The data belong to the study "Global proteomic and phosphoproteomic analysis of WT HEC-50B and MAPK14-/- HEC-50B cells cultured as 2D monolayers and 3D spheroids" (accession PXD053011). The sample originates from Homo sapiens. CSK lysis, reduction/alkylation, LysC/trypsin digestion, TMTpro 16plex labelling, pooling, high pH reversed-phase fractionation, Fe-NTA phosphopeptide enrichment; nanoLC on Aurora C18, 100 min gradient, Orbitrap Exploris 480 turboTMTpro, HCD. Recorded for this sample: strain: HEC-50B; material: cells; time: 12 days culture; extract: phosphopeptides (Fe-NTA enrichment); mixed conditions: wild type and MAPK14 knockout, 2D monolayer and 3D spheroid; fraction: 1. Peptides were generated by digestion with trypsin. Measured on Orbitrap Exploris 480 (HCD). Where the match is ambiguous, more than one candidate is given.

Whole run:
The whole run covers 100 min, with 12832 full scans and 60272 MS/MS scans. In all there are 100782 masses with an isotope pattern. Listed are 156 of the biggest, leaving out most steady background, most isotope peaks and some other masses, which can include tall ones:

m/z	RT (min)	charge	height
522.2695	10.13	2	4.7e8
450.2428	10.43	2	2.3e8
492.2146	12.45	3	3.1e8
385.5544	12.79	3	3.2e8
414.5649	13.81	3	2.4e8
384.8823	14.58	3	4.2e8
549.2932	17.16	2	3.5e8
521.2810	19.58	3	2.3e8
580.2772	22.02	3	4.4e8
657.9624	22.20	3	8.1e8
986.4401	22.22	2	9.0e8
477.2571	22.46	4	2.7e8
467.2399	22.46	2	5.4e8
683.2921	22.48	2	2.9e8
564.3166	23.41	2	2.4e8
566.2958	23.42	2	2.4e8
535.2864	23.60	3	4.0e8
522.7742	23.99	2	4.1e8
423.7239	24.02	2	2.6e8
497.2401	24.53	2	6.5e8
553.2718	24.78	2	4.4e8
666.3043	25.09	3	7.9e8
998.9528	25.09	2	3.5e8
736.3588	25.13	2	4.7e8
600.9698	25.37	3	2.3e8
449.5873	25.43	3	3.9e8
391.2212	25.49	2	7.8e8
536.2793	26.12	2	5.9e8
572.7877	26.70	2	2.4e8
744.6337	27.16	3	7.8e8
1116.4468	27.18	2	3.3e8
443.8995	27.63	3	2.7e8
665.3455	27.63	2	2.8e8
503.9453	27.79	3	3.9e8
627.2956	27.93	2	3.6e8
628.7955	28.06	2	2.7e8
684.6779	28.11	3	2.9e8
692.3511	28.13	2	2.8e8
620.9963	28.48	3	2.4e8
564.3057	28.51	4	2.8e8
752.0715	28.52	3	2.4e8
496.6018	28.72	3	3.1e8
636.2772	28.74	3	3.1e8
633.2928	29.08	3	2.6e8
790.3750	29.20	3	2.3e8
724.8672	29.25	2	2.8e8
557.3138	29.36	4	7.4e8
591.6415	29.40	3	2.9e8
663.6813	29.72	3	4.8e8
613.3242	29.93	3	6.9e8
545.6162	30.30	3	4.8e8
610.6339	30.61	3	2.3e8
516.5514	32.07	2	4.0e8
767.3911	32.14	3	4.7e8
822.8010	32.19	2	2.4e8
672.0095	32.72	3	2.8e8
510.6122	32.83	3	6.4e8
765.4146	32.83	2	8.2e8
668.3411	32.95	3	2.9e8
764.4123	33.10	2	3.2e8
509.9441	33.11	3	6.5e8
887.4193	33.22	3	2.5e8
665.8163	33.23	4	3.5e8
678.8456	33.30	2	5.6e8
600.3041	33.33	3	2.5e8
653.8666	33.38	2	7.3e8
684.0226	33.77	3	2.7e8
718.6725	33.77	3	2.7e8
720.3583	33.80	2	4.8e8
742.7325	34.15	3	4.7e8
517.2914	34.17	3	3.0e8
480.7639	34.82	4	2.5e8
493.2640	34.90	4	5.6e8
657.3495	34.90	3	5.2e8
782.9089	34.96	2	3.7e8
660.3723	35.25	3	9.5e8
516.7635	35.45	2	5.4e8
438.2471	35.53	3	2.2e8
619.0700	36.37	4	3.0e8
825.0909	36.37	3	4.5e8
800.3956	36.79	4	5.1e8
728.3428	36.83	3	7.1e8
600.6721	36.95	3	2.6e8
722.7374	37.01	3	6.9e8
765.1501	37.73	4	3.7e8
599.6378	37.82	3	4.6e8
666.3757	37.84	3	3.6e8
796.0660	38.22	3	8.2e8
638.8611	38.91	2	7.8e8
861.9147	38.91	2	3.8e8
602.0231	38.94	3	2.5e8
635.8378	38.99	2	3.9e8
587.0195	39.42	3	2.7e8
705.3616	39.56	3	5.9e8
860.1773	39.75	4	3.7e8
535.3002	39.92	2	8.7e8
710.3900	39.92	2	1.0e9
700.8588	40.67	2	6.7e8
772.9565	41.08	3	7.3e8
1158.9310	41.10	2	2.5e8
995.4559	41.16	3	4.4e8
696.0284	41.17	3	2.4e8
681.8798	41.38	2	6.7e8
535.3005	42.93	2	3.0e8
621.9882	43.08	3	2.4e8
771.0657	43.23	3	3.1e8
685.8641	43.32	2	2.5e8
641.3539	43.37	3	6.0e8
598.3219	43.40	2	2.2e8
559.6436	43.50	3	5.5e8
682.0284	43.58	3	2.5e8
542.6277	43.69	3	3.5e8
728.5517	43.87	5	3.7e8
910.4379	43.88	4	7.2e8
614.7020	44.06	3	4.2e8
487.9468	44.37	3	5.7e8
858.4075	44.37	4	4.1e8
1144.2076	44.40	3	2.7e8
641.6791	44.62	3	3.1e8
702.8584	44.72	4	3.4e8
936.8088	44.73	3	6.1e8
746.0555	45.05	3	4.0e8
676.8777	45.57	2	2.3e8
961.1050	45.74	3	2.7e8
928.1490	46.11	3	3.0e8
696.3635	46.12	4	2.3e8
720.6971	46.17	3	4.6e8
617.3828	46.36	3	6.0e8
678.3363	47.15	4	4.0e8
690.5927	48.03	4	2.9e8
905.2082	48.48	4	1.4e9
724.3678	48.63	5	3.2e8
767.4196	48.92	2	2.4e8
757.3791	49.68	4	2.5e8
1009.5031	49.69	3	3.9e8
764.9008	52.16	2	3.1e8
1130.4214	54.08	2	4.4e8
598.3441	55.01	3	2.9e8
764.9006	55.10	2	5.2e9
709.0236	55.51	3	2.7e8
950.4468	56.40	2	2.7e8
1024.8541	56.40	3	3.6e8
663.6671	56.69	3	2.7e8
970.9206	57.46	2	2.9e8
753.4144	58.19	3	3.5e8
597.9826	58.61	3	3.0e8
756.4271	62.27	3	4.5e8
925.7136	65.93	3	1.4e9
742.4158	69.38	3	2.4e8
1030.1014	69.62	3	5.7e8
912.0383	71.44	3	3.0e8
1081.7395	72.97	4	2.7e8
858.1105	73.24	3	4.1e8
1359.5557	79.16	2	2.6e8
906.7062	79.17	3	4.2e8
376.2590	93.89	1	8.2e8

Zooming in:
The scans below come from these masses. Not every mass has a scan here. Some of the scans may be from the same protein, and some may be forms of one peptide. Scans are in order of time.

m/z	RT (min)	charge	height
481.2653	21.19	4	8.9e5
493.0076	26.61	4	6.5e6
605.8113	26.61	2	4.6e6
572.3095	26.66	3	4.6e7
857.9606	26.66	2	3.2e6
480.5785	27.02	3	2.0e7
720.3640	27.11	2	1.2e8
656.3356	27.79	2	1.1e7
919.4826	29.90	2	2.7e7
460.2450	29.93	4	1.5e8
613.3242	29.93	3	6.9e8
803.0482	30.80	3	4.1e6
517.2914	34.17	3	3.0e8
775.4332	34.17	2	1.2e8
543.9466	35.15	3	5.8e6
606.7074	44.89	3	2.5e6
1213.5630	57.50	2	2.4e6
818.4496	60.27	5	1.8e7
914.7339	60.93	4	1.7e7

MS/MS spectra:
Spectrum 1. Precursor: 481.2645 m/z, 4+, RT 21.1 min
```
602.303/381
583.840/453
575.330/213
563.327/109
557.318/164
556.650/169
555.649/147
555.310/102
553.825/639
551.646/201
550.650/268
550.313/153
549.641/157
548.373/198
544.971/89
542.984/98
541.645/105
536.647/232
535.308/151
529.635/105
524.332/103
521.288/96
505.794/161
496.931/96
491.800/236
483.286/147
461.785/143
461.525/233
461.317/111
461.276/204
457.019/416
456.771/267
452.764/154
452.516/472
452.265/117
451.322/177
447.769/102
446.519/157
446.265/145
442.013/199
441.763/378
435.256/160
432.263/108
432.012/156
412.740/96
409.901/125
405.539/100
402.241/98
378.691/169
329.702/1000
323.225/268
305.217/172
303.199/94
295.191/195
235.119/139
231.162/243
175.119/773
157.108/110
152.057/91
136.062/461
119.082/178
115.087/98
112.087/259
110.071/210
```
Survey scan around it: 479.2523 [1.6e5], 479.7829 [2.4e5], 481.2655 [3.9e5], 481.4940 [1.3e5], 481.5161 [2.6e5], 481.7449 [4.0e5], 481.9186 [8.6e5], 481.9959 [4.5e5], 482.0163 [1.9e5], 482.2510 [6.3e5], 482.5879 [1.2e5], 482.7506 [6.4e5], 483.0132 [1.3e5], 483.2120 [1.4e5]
Ions assigned:
175.119  y1 +R
491.800  y8++
583.840  y10++ +PS
461.317  b1 +[+304.2071]-R
231.162  b1++
295.191  b2++ +Q
378.691  b3++ +S[+79.9663]
157.108  y1-H2O
524.332  y4-NH3
483.286  y8-NH3++
575.330  y10-NH3++
329.702  b3-H3PO4++
456.771  p-H3PO4++++
112.087  immonium R-NH3
305.217  cleaved tag
457.019  p-H3PO4++++ iso1
Likeliest peptide: [+304.2071]-RQS[+79.9663]PSPSTRPIRR
Chance of being right: 95%
From: Serine/arginine repetitive matrix protein 1 (SRRM1, Q8IYB3)

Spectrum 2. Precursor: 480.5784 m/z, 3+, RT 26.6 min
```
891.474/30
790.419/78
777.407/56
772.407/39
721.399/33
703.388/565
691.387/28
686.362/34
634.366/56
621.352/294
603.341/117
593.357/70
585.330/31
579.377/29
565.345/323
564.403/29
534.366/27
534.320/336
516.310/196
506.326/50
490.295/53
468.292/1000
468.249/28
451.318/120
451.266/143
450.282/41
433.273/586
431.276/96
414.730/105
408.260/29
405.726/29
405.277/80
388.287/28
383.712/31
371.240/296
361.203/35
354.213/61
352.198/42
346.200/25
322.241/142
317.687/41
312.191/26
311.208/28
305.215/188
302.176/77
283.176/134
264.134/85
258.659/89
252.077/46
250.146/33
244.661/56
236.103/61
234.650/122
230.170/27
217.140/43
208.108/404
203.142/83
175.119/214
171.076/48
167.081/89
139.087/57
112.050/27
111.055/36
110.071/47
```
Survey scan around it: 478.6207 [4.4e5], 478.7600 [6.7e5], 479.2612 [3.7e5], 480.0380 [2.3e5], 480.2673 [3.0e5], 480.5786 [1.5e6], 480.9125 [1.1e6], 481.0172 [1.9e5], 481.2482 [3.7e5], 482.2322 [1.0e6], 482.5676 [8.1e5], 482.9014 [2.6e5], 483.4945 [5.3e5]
Ions assigned:
175.119  y1 +R
371.240  y3 +PV
468.292  y4 +P
234.650  y4++
565.345  y5 +P
283.176  y5++
433.273  b1 +[+304.2071]-Q
534.320  b2 +T
621.352  b3 +S
354.213  y3-NH3
450.282  y4-H2O
451.266  y4-NH3
634.366  y6-H3PO4
317.687  y6-H3PO4++
721.399  y7-H3PO4
361.203  y7-H3PO4++
516.310  b2-H2O
603.341  b3-H2O
777.407  b5-H3PO4
405.277  a1
506.326  a2
593.357  a3
305.215  cleaved tag
Likeliest peptide: [+304.2071]-QTSSS[+79.9663]PPPVR
Chance of being right: 98%
From: Serine/arginine repetitive matrix protein 1 (SRRM1, Q8IYB3)

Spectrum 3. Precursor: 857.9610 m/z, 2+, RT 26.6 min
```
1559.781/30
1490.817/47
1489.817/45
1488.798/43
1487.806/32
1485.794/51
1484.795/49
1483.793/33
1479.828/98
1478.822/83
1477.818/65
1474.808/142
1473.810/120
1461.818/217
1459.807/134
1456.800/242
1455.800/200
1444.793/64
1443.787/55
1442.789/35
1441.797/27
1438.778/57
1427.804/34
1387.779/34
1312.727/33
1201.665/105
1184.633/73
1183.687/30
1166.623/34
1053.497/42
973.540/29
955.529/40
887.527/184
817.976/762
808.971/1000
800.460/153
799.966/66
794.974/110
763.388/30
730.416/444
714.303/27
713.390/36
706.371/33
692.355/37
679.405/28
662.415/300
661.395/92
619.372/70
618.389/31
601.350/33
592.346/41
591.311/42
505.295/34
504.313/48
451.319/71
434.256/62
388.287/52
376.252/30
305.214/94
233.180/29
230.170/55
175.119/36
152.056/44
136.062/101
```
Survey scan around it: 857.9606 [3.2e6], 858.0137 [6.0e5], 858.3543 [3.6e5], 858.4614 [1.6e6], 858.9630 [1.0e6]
Ions assigned:
451.319  y1 +K[+304.2071]
662.415  y3 +PN
887.527  y5 +PQ
434.256  b1 +[+304.2071]-E
505.295  b2 +A
661.395  b3 +R
1053.497  b6 +S[+79.9663]PQ
1183.687  y8-H3PO4
592.346  y8-H3PO4++
730.416  b4-H3PO4
955.529  b6-H3PO4
1166.623  b8-H3PO4
808.971  p-H3PO4++
305.214  cleaved tag
Likeliest peptide: [+304.2071]-EARS[+79.9663]PQPNK[+304.2071]
Chance of being right: 99%
From: Serine/arginine repetitive matrix protein 1 (SRRM1, Q8IYB3)

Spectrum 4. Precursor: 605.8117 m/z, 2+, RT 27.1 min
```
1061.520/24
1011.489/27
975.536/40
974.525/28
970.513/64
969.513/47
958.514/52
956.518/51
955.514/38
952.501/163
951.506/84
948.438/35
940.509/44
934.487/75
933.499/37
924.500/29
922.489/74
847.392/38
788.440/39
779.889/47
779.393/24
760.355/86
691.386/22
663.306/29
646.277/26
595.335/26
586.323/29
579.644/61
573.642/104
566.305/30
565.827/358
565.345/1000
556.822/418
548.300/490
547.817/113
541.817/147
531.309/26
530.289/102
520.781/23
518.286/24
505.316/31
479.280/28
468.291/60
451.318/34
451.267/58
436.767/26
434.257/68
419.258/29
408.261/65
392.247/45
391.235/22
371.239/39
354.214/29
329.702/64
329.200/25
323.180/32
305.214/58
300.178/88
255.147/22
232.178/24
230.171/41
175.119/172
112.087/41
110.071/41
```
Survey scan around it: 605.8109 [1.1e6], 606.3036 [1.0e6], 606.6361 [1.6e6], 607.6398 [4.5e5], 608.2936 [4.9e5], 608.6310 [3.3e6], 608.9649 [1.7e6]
Relative to scan 2, the neutral mass is about 229.10 Da lighter. The peaks in common include that scan's y1, y3, y4 and y5. Shifted by that mass: that scan's b3 to 392.247 (b1 here).
Ions assigned:
175.119  y1 +R
371.239  y3 +PV
468.291  y4 +P
565.345  y5 +P
392.247  b1 +[+304.2071]-S
479.280  b2 +S
646.277  b3 +S[+79.9663]
354.214  y3-NH3
451.267  y4-NH3
548.300  b3-H3PO4
556.822  p-H3PO4++
391.235  internal PPPV
112.087  immonium R-NH3
305.214  cleaved tag
Likeliest peptide: [+304.2071]-SSS[+79.9663]PPPVR
Chance of being right: 98%
From: Serine/arginine repetitive matrix protein 1 (SRRM1, Q8IYB3)

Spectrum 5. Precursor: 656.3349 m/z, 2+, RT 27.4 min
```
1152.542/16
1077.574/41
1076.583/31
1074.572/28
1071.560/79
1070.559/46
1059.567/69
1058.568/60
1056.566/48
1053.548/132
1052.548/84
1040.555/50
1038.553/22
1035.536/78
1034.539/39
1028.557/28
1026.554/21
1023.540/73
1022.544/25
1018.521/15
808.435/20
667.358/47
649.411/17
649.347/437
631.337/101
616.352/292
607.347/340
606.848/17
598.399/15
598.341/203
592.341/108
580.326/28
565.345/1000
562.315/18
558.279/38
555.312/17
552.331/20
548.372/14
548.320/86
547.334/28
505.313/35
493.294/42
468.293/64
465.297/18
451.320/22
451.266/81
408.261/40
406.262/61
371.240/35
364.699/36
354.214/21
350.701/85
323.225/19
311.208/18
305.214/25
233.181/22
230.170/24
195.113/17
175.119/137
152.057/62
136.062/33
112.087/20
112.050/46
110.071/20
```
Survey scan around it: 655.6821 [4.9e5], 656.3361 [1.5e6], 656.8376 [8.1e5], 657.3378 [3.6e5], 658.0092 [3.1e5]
Against scan 4, this peptide measures about 101.05 Da heavier. Recurring here: that scan's y1, y3, y4 and y5. Moved by the same mass: that scan's b1 to 493.294 (b2 here), b2 to 580.326 (b3 here).
Ions assigned:
175.119  y1 +R
371.240  y3 +PV
468.293  y4 +P
565.345  y5 +P
406.262  b1 +[+304.2071]-T
493.294  b2 +S
580.326  b3 +S
354.214  y3-NH3
451.266  y4-NH3
548.320  y5-NH3
808.435  y8-H3PO4
562.315  b3-H2O
649.347  b4-H3PO4
465.297  a2
552.331  a3
607.347  p-H3PO4++
195.113  internal PP
112.087  immonium R-NH3
305.214  cleaved tag
Likeliest peptide: [+304.2071]-TSSS[+79.9663]PPPVR
Chance of being right: 99%
From: Serine/arginine repetitive matrix protein 1 (SRRM1, Q8IYB3)

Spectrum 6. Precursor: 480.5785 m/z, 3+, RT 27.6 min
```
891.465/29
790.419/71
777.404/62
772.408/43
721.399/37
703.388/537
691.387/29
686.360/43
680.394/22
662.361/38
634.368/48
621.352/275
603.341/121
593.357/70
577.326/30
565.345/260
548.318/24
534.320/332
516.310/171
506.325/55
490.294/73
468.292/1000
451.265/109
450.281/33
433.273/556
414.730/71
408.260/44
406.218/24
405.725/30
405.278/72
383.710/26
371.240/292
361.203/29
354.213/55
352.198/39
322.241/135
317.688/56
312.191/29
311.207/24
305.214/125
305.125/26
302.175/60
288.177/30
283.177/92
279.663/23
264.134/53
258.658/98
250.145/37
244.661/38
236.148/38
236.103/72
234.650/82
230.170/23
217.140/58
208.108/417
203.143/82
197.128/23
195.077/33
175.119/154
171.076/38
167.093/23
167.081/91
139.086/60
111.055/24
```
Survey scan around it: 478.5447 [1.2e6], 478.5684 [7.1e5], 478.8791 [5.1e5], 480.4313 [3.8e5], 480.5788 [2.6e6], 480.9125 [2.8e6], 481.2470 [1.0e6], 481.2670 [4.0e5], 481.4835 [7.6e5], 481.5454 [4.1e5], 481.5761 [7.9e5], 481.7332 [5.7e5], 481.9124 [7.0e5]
The same precursor as scan 2. The peaks in common include that scan's b2, b3, y1, y3, y4, y4++, y5 and y5++.
Ions assigned:
175.119  y1 +R
371.240  y3 +PV
468.292  y4 +P
234.650  y4++
565.345  y5 +P
283.177  y5++
433.273  b1 +[+304.2071]-Q
534.320  b2 +T
621.352  b3 +S
354.213  y3-NH3
450.281  y4-H2O
451.265  y4-NH3
548.318  y5-NH3
634.368  y6-H3PO4
317.688  y6-H3PO4++
721.399  y7-H3PO4
361.203  y7-H3PO4++
516.310  b2-H2O
603.341  b3-H2O
777.404  b5-H3PO4
405.278  a1
506.325  a2
593.357  a3
197.128  internal PV
305.214  cleaved tag
Likeliest peptide: [+304.2071]-QTSSS[+79.9663]PPPVR
Chance of being right: 98%
From: Serine/arginine repetitive matrix protein 1 (SRRM1, Q8IYB3)

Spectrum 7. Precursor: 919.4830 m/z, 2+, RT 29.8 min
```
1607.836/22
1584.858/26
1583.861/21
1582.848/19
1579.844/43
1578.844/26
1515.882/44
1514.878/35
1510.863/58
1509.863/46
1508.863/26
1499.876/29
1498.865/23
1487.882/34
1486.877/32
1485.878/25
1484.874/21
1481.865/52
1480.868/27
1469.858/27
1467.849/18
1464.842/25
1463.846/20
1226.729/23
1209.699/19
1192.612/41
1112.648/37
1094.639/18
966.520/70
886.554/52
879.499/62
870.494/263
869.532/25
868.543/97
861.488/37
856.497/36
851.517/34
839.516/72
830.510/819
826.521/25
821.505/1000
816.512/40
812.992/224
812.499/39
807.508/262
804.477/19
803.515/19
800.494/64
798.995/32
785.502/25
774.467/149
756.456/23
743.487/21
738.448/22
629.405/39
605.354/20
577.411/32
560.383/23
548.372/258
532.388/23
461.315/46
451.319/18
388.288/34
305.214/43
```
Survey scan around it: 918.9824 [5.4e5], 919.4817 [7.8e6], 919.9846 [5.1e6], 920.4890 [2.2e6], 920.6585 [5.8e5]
Ions assigned:
451.319  y1 +K[+304.2071]
548.372  y2 +P
774.467  y4 +PE
461.315  b1 +[+304.2071]-R
560.383  b2 +V
756.456  y4-H2O
629.405  b3-H3PO4
785.502  b4-H3PO4
966.520  b5-H3PO4
1192.612  b7-H3PO4
532.388  a2
870.494  p-H3PO4++
305.214  cleaved tag
Likeliest peptide: [+304.2071]-RVS[+79.9663]RT[+79.9663]PEPK[+304.2071]
Chance of being right: 99%
From: Serine/arginine repetitive matrix protein 1 (SRRM1, Q8IYB3)

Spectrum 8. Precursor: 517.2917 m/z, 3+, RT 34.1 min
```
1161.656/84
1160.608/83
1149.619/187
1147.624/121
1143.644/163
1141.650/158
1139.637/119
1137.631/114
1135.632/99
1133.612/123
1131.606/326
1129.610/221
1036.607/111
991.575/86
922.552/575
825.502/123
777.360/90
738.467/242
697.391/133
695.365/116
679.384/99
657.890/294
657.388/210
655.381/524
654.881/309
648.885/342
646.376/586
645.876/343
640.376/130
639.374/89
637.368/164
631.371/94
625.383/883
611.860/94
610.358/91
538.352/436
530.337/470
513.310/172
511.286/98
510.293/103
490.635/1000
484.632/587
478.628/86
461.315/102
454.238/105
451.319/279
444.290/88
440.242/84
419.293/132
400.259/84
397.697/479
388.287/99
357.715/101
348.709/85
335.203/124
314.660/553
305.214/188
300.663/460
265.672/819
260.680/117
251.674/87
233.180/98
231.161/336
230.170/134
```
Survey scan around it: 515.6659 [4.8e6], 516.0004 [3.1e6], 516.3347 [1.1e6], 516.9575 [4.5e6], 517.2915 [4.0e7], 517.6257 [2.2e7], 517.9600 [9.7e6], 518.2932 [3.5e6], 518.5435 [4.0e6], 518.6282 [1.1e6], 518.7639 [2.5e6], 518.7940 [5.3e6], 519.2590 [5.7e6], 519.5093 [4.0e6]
Ions assigned:
451.319  y1 +K[+304.2071]
538.352  y2 +S
625.383  y3 +S
738.467  y4 +L
825.502  y5 +S
922.552  y6 +P
461.315  b1 +[+304.2071]-R
231.161  b1++
314.660  b2++ +S[+79.9663]
991.575  y7-H3PO4
530.337  b2-H3PO4
265.672  b2-H3PO4++
357.715  b4-H3PO4++
397.697  b4-H2O++
454.238  b5-H2O++
484.632  p-H3PO4+++
511.286  p-H2O+++
305.214  cleaved tag
Likeliest peptide: [+304.2071]-RS[+79.9663]PSLSSK[+304.2071]
Chance of being right: 99%
From: Serine/arginine repetitive matrix protein 1 (SRRM1, Q8IYB3)

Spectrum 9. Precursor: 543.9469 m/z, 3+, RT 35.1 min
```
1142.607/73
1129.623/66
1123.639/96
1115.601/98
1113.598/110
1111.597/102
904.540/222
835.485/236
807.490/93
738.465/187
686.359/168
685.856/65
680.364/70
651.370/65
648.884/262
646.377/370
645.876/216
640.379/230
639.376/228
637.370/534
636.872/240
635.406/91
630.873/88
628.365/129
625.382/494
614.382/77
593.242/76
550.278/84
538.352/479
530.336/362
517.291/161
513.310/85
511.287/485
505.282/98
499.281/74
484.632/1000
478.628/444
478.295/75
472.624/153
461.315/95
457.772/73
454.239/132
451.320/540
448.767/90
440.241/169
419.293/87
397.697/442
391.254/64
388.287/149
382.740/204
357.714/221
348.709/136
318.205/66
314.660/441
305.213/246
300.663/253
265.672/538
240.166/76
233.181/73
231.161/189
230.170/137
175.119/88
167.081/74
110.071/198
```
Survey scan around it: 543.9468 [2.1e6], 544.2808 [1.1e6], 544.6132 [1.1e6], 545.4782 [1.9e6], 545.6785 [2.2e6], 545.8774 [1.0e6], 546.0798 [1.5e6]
Relative to scan 8, the neutral mass is about 79.97 Da heavier. Recurring here: scan 8's b1, b1++, b2++, y1, y2, y3 and y4.
Ions assigned:
451.320  y1 +K[+304.2071]
538.352  y2 +S
625.382  y3 +S
738.465  y4 +L
461.315  b1 +[+304.2071]-R
231.161  b1++
314.660  b2++ +S[+79.9663]
807.490  y5-H3PO4
904.540  y6-H3PO4
530.336  b2-H3PO4
265.672  b2-H3PO4++
397.697  b4-H3PO4++
454.239  b5-H3PO4++
511.287  p-H3PO4+++
305.213  cleaved tag
Likeliest peptide: [+304.2071]-RS[+79.9663]PS[+79.9663]LSSK[+304.2071]
Chance of being right: 99%
From: Serine/arginine repetitive matrix protein 1 (SRRM1, Q8IYB3)

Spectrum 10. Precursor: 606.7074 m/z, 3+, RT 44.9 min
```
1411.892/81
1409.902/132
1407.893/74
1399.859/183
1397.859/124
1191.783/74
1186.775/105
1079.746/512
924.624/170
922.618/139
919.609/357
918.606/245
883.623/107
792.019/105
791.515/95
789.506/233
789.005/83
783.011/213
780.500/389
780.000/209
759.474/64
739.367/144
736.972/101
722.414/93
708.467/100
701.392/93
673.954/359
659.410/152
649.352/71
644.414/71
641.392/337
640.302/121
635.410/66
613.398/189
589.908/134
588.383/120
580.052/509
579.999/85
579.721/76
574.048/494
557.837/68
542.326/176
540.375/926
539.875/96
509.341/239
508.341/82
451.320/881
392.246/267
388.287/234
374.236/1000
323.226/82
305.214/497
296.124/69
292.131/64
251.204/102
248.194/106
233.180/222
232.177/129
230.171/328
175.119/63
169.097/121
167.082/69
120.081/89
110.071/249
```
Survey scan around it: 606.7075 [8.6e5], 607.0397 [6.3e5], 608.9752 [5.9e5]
Ions assigned:
451.320  y1 +K[+304.2071]
883.623  y2 +K[+304.2071]
1079.746  y4 +PV
540.375  y4++
589.908  y5++ +V
673.954  y7++ +PA
640.302  b3 +[+304.2071]-S[+79.9663]PA
739.367  b4 +V
542.326  b3-H3PO4
641.392  b4-H3PO4
635.410  b7-H3PO4++
574.048  p-H3PO4+++
305.214  cleaved tag
Likeliest peptide: [+304.2071]-S[+79.9663]PAVPVK[+304.2071]K[+304.2071]
Chance of being right: 99%
From: Serine/arginine repetitive matrix protein 1 (SRRM1, Q8IYB3)

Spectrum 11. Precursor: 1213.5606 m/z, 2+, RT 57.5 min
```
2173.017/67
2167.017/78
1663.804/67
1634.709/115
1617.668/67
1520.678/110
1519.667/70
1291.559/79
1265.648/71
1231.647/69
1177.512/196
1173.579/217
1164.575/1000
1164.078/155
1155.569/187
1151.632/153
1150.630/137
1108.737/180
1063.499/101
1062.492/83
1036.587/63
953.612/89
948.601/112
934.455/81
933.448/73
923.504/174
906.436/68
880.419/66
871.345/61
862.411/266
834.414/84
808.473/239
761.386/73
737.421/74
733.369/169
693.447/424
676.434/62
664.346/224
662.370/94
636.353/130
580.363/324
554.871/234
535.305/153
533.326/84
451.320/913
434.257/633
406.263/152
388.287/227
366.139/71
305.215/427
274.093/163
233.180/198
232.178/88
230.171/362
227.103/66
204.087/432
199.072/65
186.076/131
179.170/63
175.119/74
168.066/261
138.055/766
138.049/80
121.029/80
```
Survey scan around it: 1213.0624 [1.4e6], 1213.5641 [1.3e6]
Ions assigned:
451.320  y1 +K[+304.2071]
580.363  y2 +E
693.447  y3 +L
808.473  y4 +D
923.504  y5 +D
1036.587  y6 +L
1150.630  y7 +N
1265.648  y8 +D
733.369  y10++ +AE
434.257  b1 +[+304.2071]-E
535.305  b2 +T
664.346  b3 +E
1663.804  y12-H3PO4
862.411  b5-H3PO4
933.448  b6-H3PO4
1062.492  b7-H3PO4
1177.512  b8-H3PO4
1291.559  b9-H3PO4
1519.667  b11-H3PO4
1634.709  b12-H3PO4
406.263  a1
636.353  a3
1164.078  p-H3PO4++
305.215  cleaved tag
934.455  b6-H3PO4 iso1
1063.499  b7-H3PO4 iso1
1151.632  y7 iso1
1164.575  p-H3PO4++ iso1
1520.678  b11-H3PO4 iso1
Likeliest peptide: [+304.2071]-ETES[+79.9663]EAEDNLDDLEK[+304.2071] picked at isotope +1
Chance of being right: 99%
From: Serine/arginine repetitive matrix protein 1 (SRRM1, Q8IYB3)

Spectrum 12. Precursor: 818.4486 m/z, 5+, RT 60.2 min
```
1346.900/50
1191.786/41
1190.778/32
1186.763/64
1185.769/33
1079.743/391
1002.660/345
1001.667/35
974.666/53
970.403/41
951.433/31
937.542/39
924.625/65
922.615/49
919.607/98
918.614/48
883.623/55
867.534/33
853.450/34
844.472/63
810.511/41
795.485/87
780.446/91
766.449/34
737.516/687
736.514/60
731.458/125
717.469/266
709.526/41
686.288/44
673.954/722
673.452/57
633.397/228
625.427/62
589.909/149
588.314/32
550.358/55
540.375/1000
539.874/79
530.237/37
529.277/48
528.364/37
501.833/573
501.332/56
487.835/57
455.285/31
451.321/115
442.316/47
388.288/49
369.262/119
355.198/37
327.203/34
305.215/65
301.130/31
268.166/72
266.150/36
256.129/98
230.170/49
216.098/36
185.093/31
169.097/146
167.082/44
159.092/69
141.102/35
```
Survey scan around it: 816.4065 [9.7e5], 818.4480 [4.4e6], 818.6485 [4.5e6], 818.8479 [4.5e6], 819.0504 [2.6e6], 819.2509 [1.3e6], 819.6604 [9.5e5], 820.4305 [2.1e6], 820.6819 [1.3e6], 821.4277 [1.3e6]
Compared with scan 10, the neutral mass is about 2270.11 Da heavier. Recurring here: scan 10's y1, y2, y4, y4++, y5++ and y7++.
Ions assigned:
451.321  y1 +K[+304.2071]
883.623  y2 +K[+304.2071]
442.316  y2++
1079.743  y4 +PV
540.375  y4++
589.909  y5++ +V
625.427  y6++ +A
1346.900  y7 +P
673.954  y7++
717.469  y8++ +S
810.511  y9++ +W
867.534  y10++ +N
737.516  b1 +[+304.2071]-K[+304.2071]
369.262  b1++
1002.660  b4 +PPA
501.833  b4++
550.358  b5++ +P
780.446  b9++
844.472  b10++ +Q
633.397  b7-H3PO4++
731.458  b9-H3PO4++
795.485  b10-H3PO4++
709.526  a1
974.666  a4
141.102  internal PA-CO
167.082  internal PS-H2O
169.097  internal PA
185.093  internal PS
216.098  internal QS
256.129  internal SPA
266.150  internal PPA
268.166  internal PAV
301.130  internal NW
355.198  internal SPAV
686.288  internal PPS[+79.9663]PVQ
159.092  immonium W
305.215  cleaved tag
Likeliest peptide: [+304.2071]-K[+304.2071]PPAPPS[+79.9663]PVQSQS[+79.9663]PSTNWSPAVPVK[+304.2071]K[+304.2071]
Chance of being right: 60%
Lower-ranked matches: [+304.2071]-K[+304.2071]PPAPPS[+79.9663]PVQSQSPS[+79.9663]TNWSPAVPVK[+304.2071]K[+304.2071] (20%); [+304.2071]-K[+304.2071]PPAPPS[+79.9663]PVQSQSPST[+79.9663]NWSPAVPVK[+304.2071]K[+304.2071] (10%); [+304.2071]-K[+304.2071]PPAPPS[+79.9663]PVQS[+79.9663]QSPSTNWSPAVPVK[+304.2071]K[+304.2071] (5%)
From: Serine/arginine repetitive matrix protein 1 (SRRM1, Q8IYB3)

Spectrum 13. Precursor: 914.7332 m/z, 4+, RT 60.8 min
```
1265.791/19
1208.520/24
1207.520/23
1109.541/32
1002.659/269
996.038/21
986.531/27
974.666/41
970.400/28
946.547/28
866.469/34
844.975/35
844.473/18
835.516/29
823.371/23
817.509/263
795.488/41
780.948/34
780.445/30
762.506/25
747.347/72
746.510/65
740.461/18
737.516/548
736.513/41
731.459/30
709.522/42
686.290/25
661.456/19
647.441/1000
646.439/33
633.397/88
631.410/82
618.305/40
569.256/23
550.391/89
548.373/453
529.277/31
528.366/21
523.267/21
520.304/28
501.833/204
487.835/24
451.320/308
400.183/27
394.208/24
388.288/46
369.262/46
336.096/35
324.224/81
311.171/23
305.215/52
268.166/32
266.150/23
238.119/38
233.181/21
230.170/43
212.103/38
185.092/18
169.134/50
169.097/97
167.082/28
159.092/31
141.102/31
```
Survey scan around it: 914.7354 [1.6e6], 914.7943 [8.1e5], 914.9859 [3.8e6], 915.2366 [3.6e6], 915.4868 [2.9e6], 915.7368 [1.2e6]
Ions assigned:
451.320  y1 +K[+304.2071]
550.391  y2 +V
647.441  y3 +P
324.224  y3++
746.510  y4 +V
737.516  b1 +[+304.2071]-K[+304.2071]
369.262  b1++
1002.659  b4 +PPA
501.833  b4++
780.445  b9++
844.473  b10++ +Q
1265.791  b7-H3PO4
633.397  b7-H3PO4++
731.459  b9-H3PO4++
795.488  b10-H3PO4++
946.547  b13-H3PO4++
986.531  b13-H2O++
709.522  a1
974.666  a4
141.102  internal PA-CO
167.082  internal SP-H2O
169.097  internal PA
185.092  internal SP
266.150  internal PPA
268.166  internal PAV
336.096  internal S[+79.9663]PA
400.183  internal SQSP
686.290  internal PPS[+79.9663]PVQ
159.092  immonium W
305.215  cleaved tag
780.948  b9++ iso1
844.975  b10++ iso1
Likeliest peptide: [+304.2071]-K[+304.2071]PPAPPS[+79.9663]PVQSQSPSTNWS[+79.9663]PAVPVK[+304.2071]
Chance of being right: 55%
Lower-ranked matches: [+304.2071]-K[+304.2071]PPAPPS[+79.9663]PVQSQS[+79.9663]PSTNWSPAVPVK[+304.2071] (25%); something else (20%)
From: Serine/arginine repetitive matrix protein 1 (SRRM1, Q8IYB3), if the peptide is right

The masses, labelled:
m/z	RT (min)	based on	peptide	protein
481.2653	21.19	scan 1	[+304.2071]-RQS[+79.9663]PSPSTRPIRR	SRRM1
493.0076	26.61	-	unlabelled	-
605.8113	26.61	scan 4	[+304.2071]-SSS[+79.9663]PPPVR	SRRM1
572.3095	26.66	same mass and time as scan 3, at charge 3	[+304.2071]-EARS[+79.9663]PQPNK[+304.2071]	SRRM1
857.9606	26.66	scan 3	[+304.2071]-EARS[+79.9663]PQPNK[+304.2071]	SRRM1
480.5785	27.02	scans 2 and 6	[+304.2071]-QTSSS[+79.9663]PPPVR	SRRM1
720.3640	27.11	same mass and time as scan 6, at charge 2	[+304.2071]-QTSSS[+79.9663]PPPVR	SRRM1
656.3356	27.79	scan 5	[+304.2071]-TSSS[+79.9663]PPPVR	SRRM1
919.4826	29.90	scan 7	[+304.2071]-RVS[+79.9663]RT[+79.9663]PEPK[+304.2071]	SRRM1
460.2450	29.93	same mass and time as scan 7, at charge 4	[+304.2071]-RVS[+79.9663]RT[+79.9663]PEPK[+304.2071]	SRRM1
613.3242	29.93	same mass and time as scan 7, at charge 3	[+304.2071]-RVS[+79.9663]RT[+79.9663]PEPK[+304.2071]	SRRM1
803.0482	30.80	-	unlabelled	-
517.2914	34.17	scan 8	[+304.2071]-RS[+79.9663]PSLSSK[+304.2071]	SRRM1
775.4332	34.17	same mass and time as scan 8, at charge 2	[+304.2071]-RS[+79.9663]PSLSSK[+304.2071]	SRRM1
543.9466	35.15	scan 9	[+304.2071]-RS[+79.9663]PS[+79.9663]LSSK[+304.2071]	SRRM1
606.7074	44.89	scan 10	[+304.2071]-S[+79.9663]PAVPVK[+304.2071]K[+304.2071]	SRRM1
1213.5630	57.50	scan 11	[+304.2071]-ETES[+79.9663]EAEDNLDDLEK[+304.2071] picked at isotope +1	SRRM1
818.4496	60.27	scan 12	[+304.2071]-K[+304.2071]PPAPPS[+79.9663]PVQSQS[+79.9663]PSTNWSPAVPVK[+304.2071]K[+304.2071] (site uncertain)	SRRM1
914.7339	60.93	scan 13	[+304.2071]-K[+304.2071]PPAPPS[+79.9663]PVQSQSPSTNWS[+79.9663]PAVPVK[+304.2071] (uncertain)	SRRM1, if the peptide is right

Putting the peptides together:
- Scans 1, 2, 3, 4, 5, 6, 7, 8, 9, 10, 11 and 12: 10 peptides of Serine/arginine repetitive matrix protein 1 (SRRM1, Q8IYB3). These scans cover residues 652-659, 672-680, 692-701, 711-731, 763-788 and 871-885 of its 904 residues. Scan 13 may belong here too.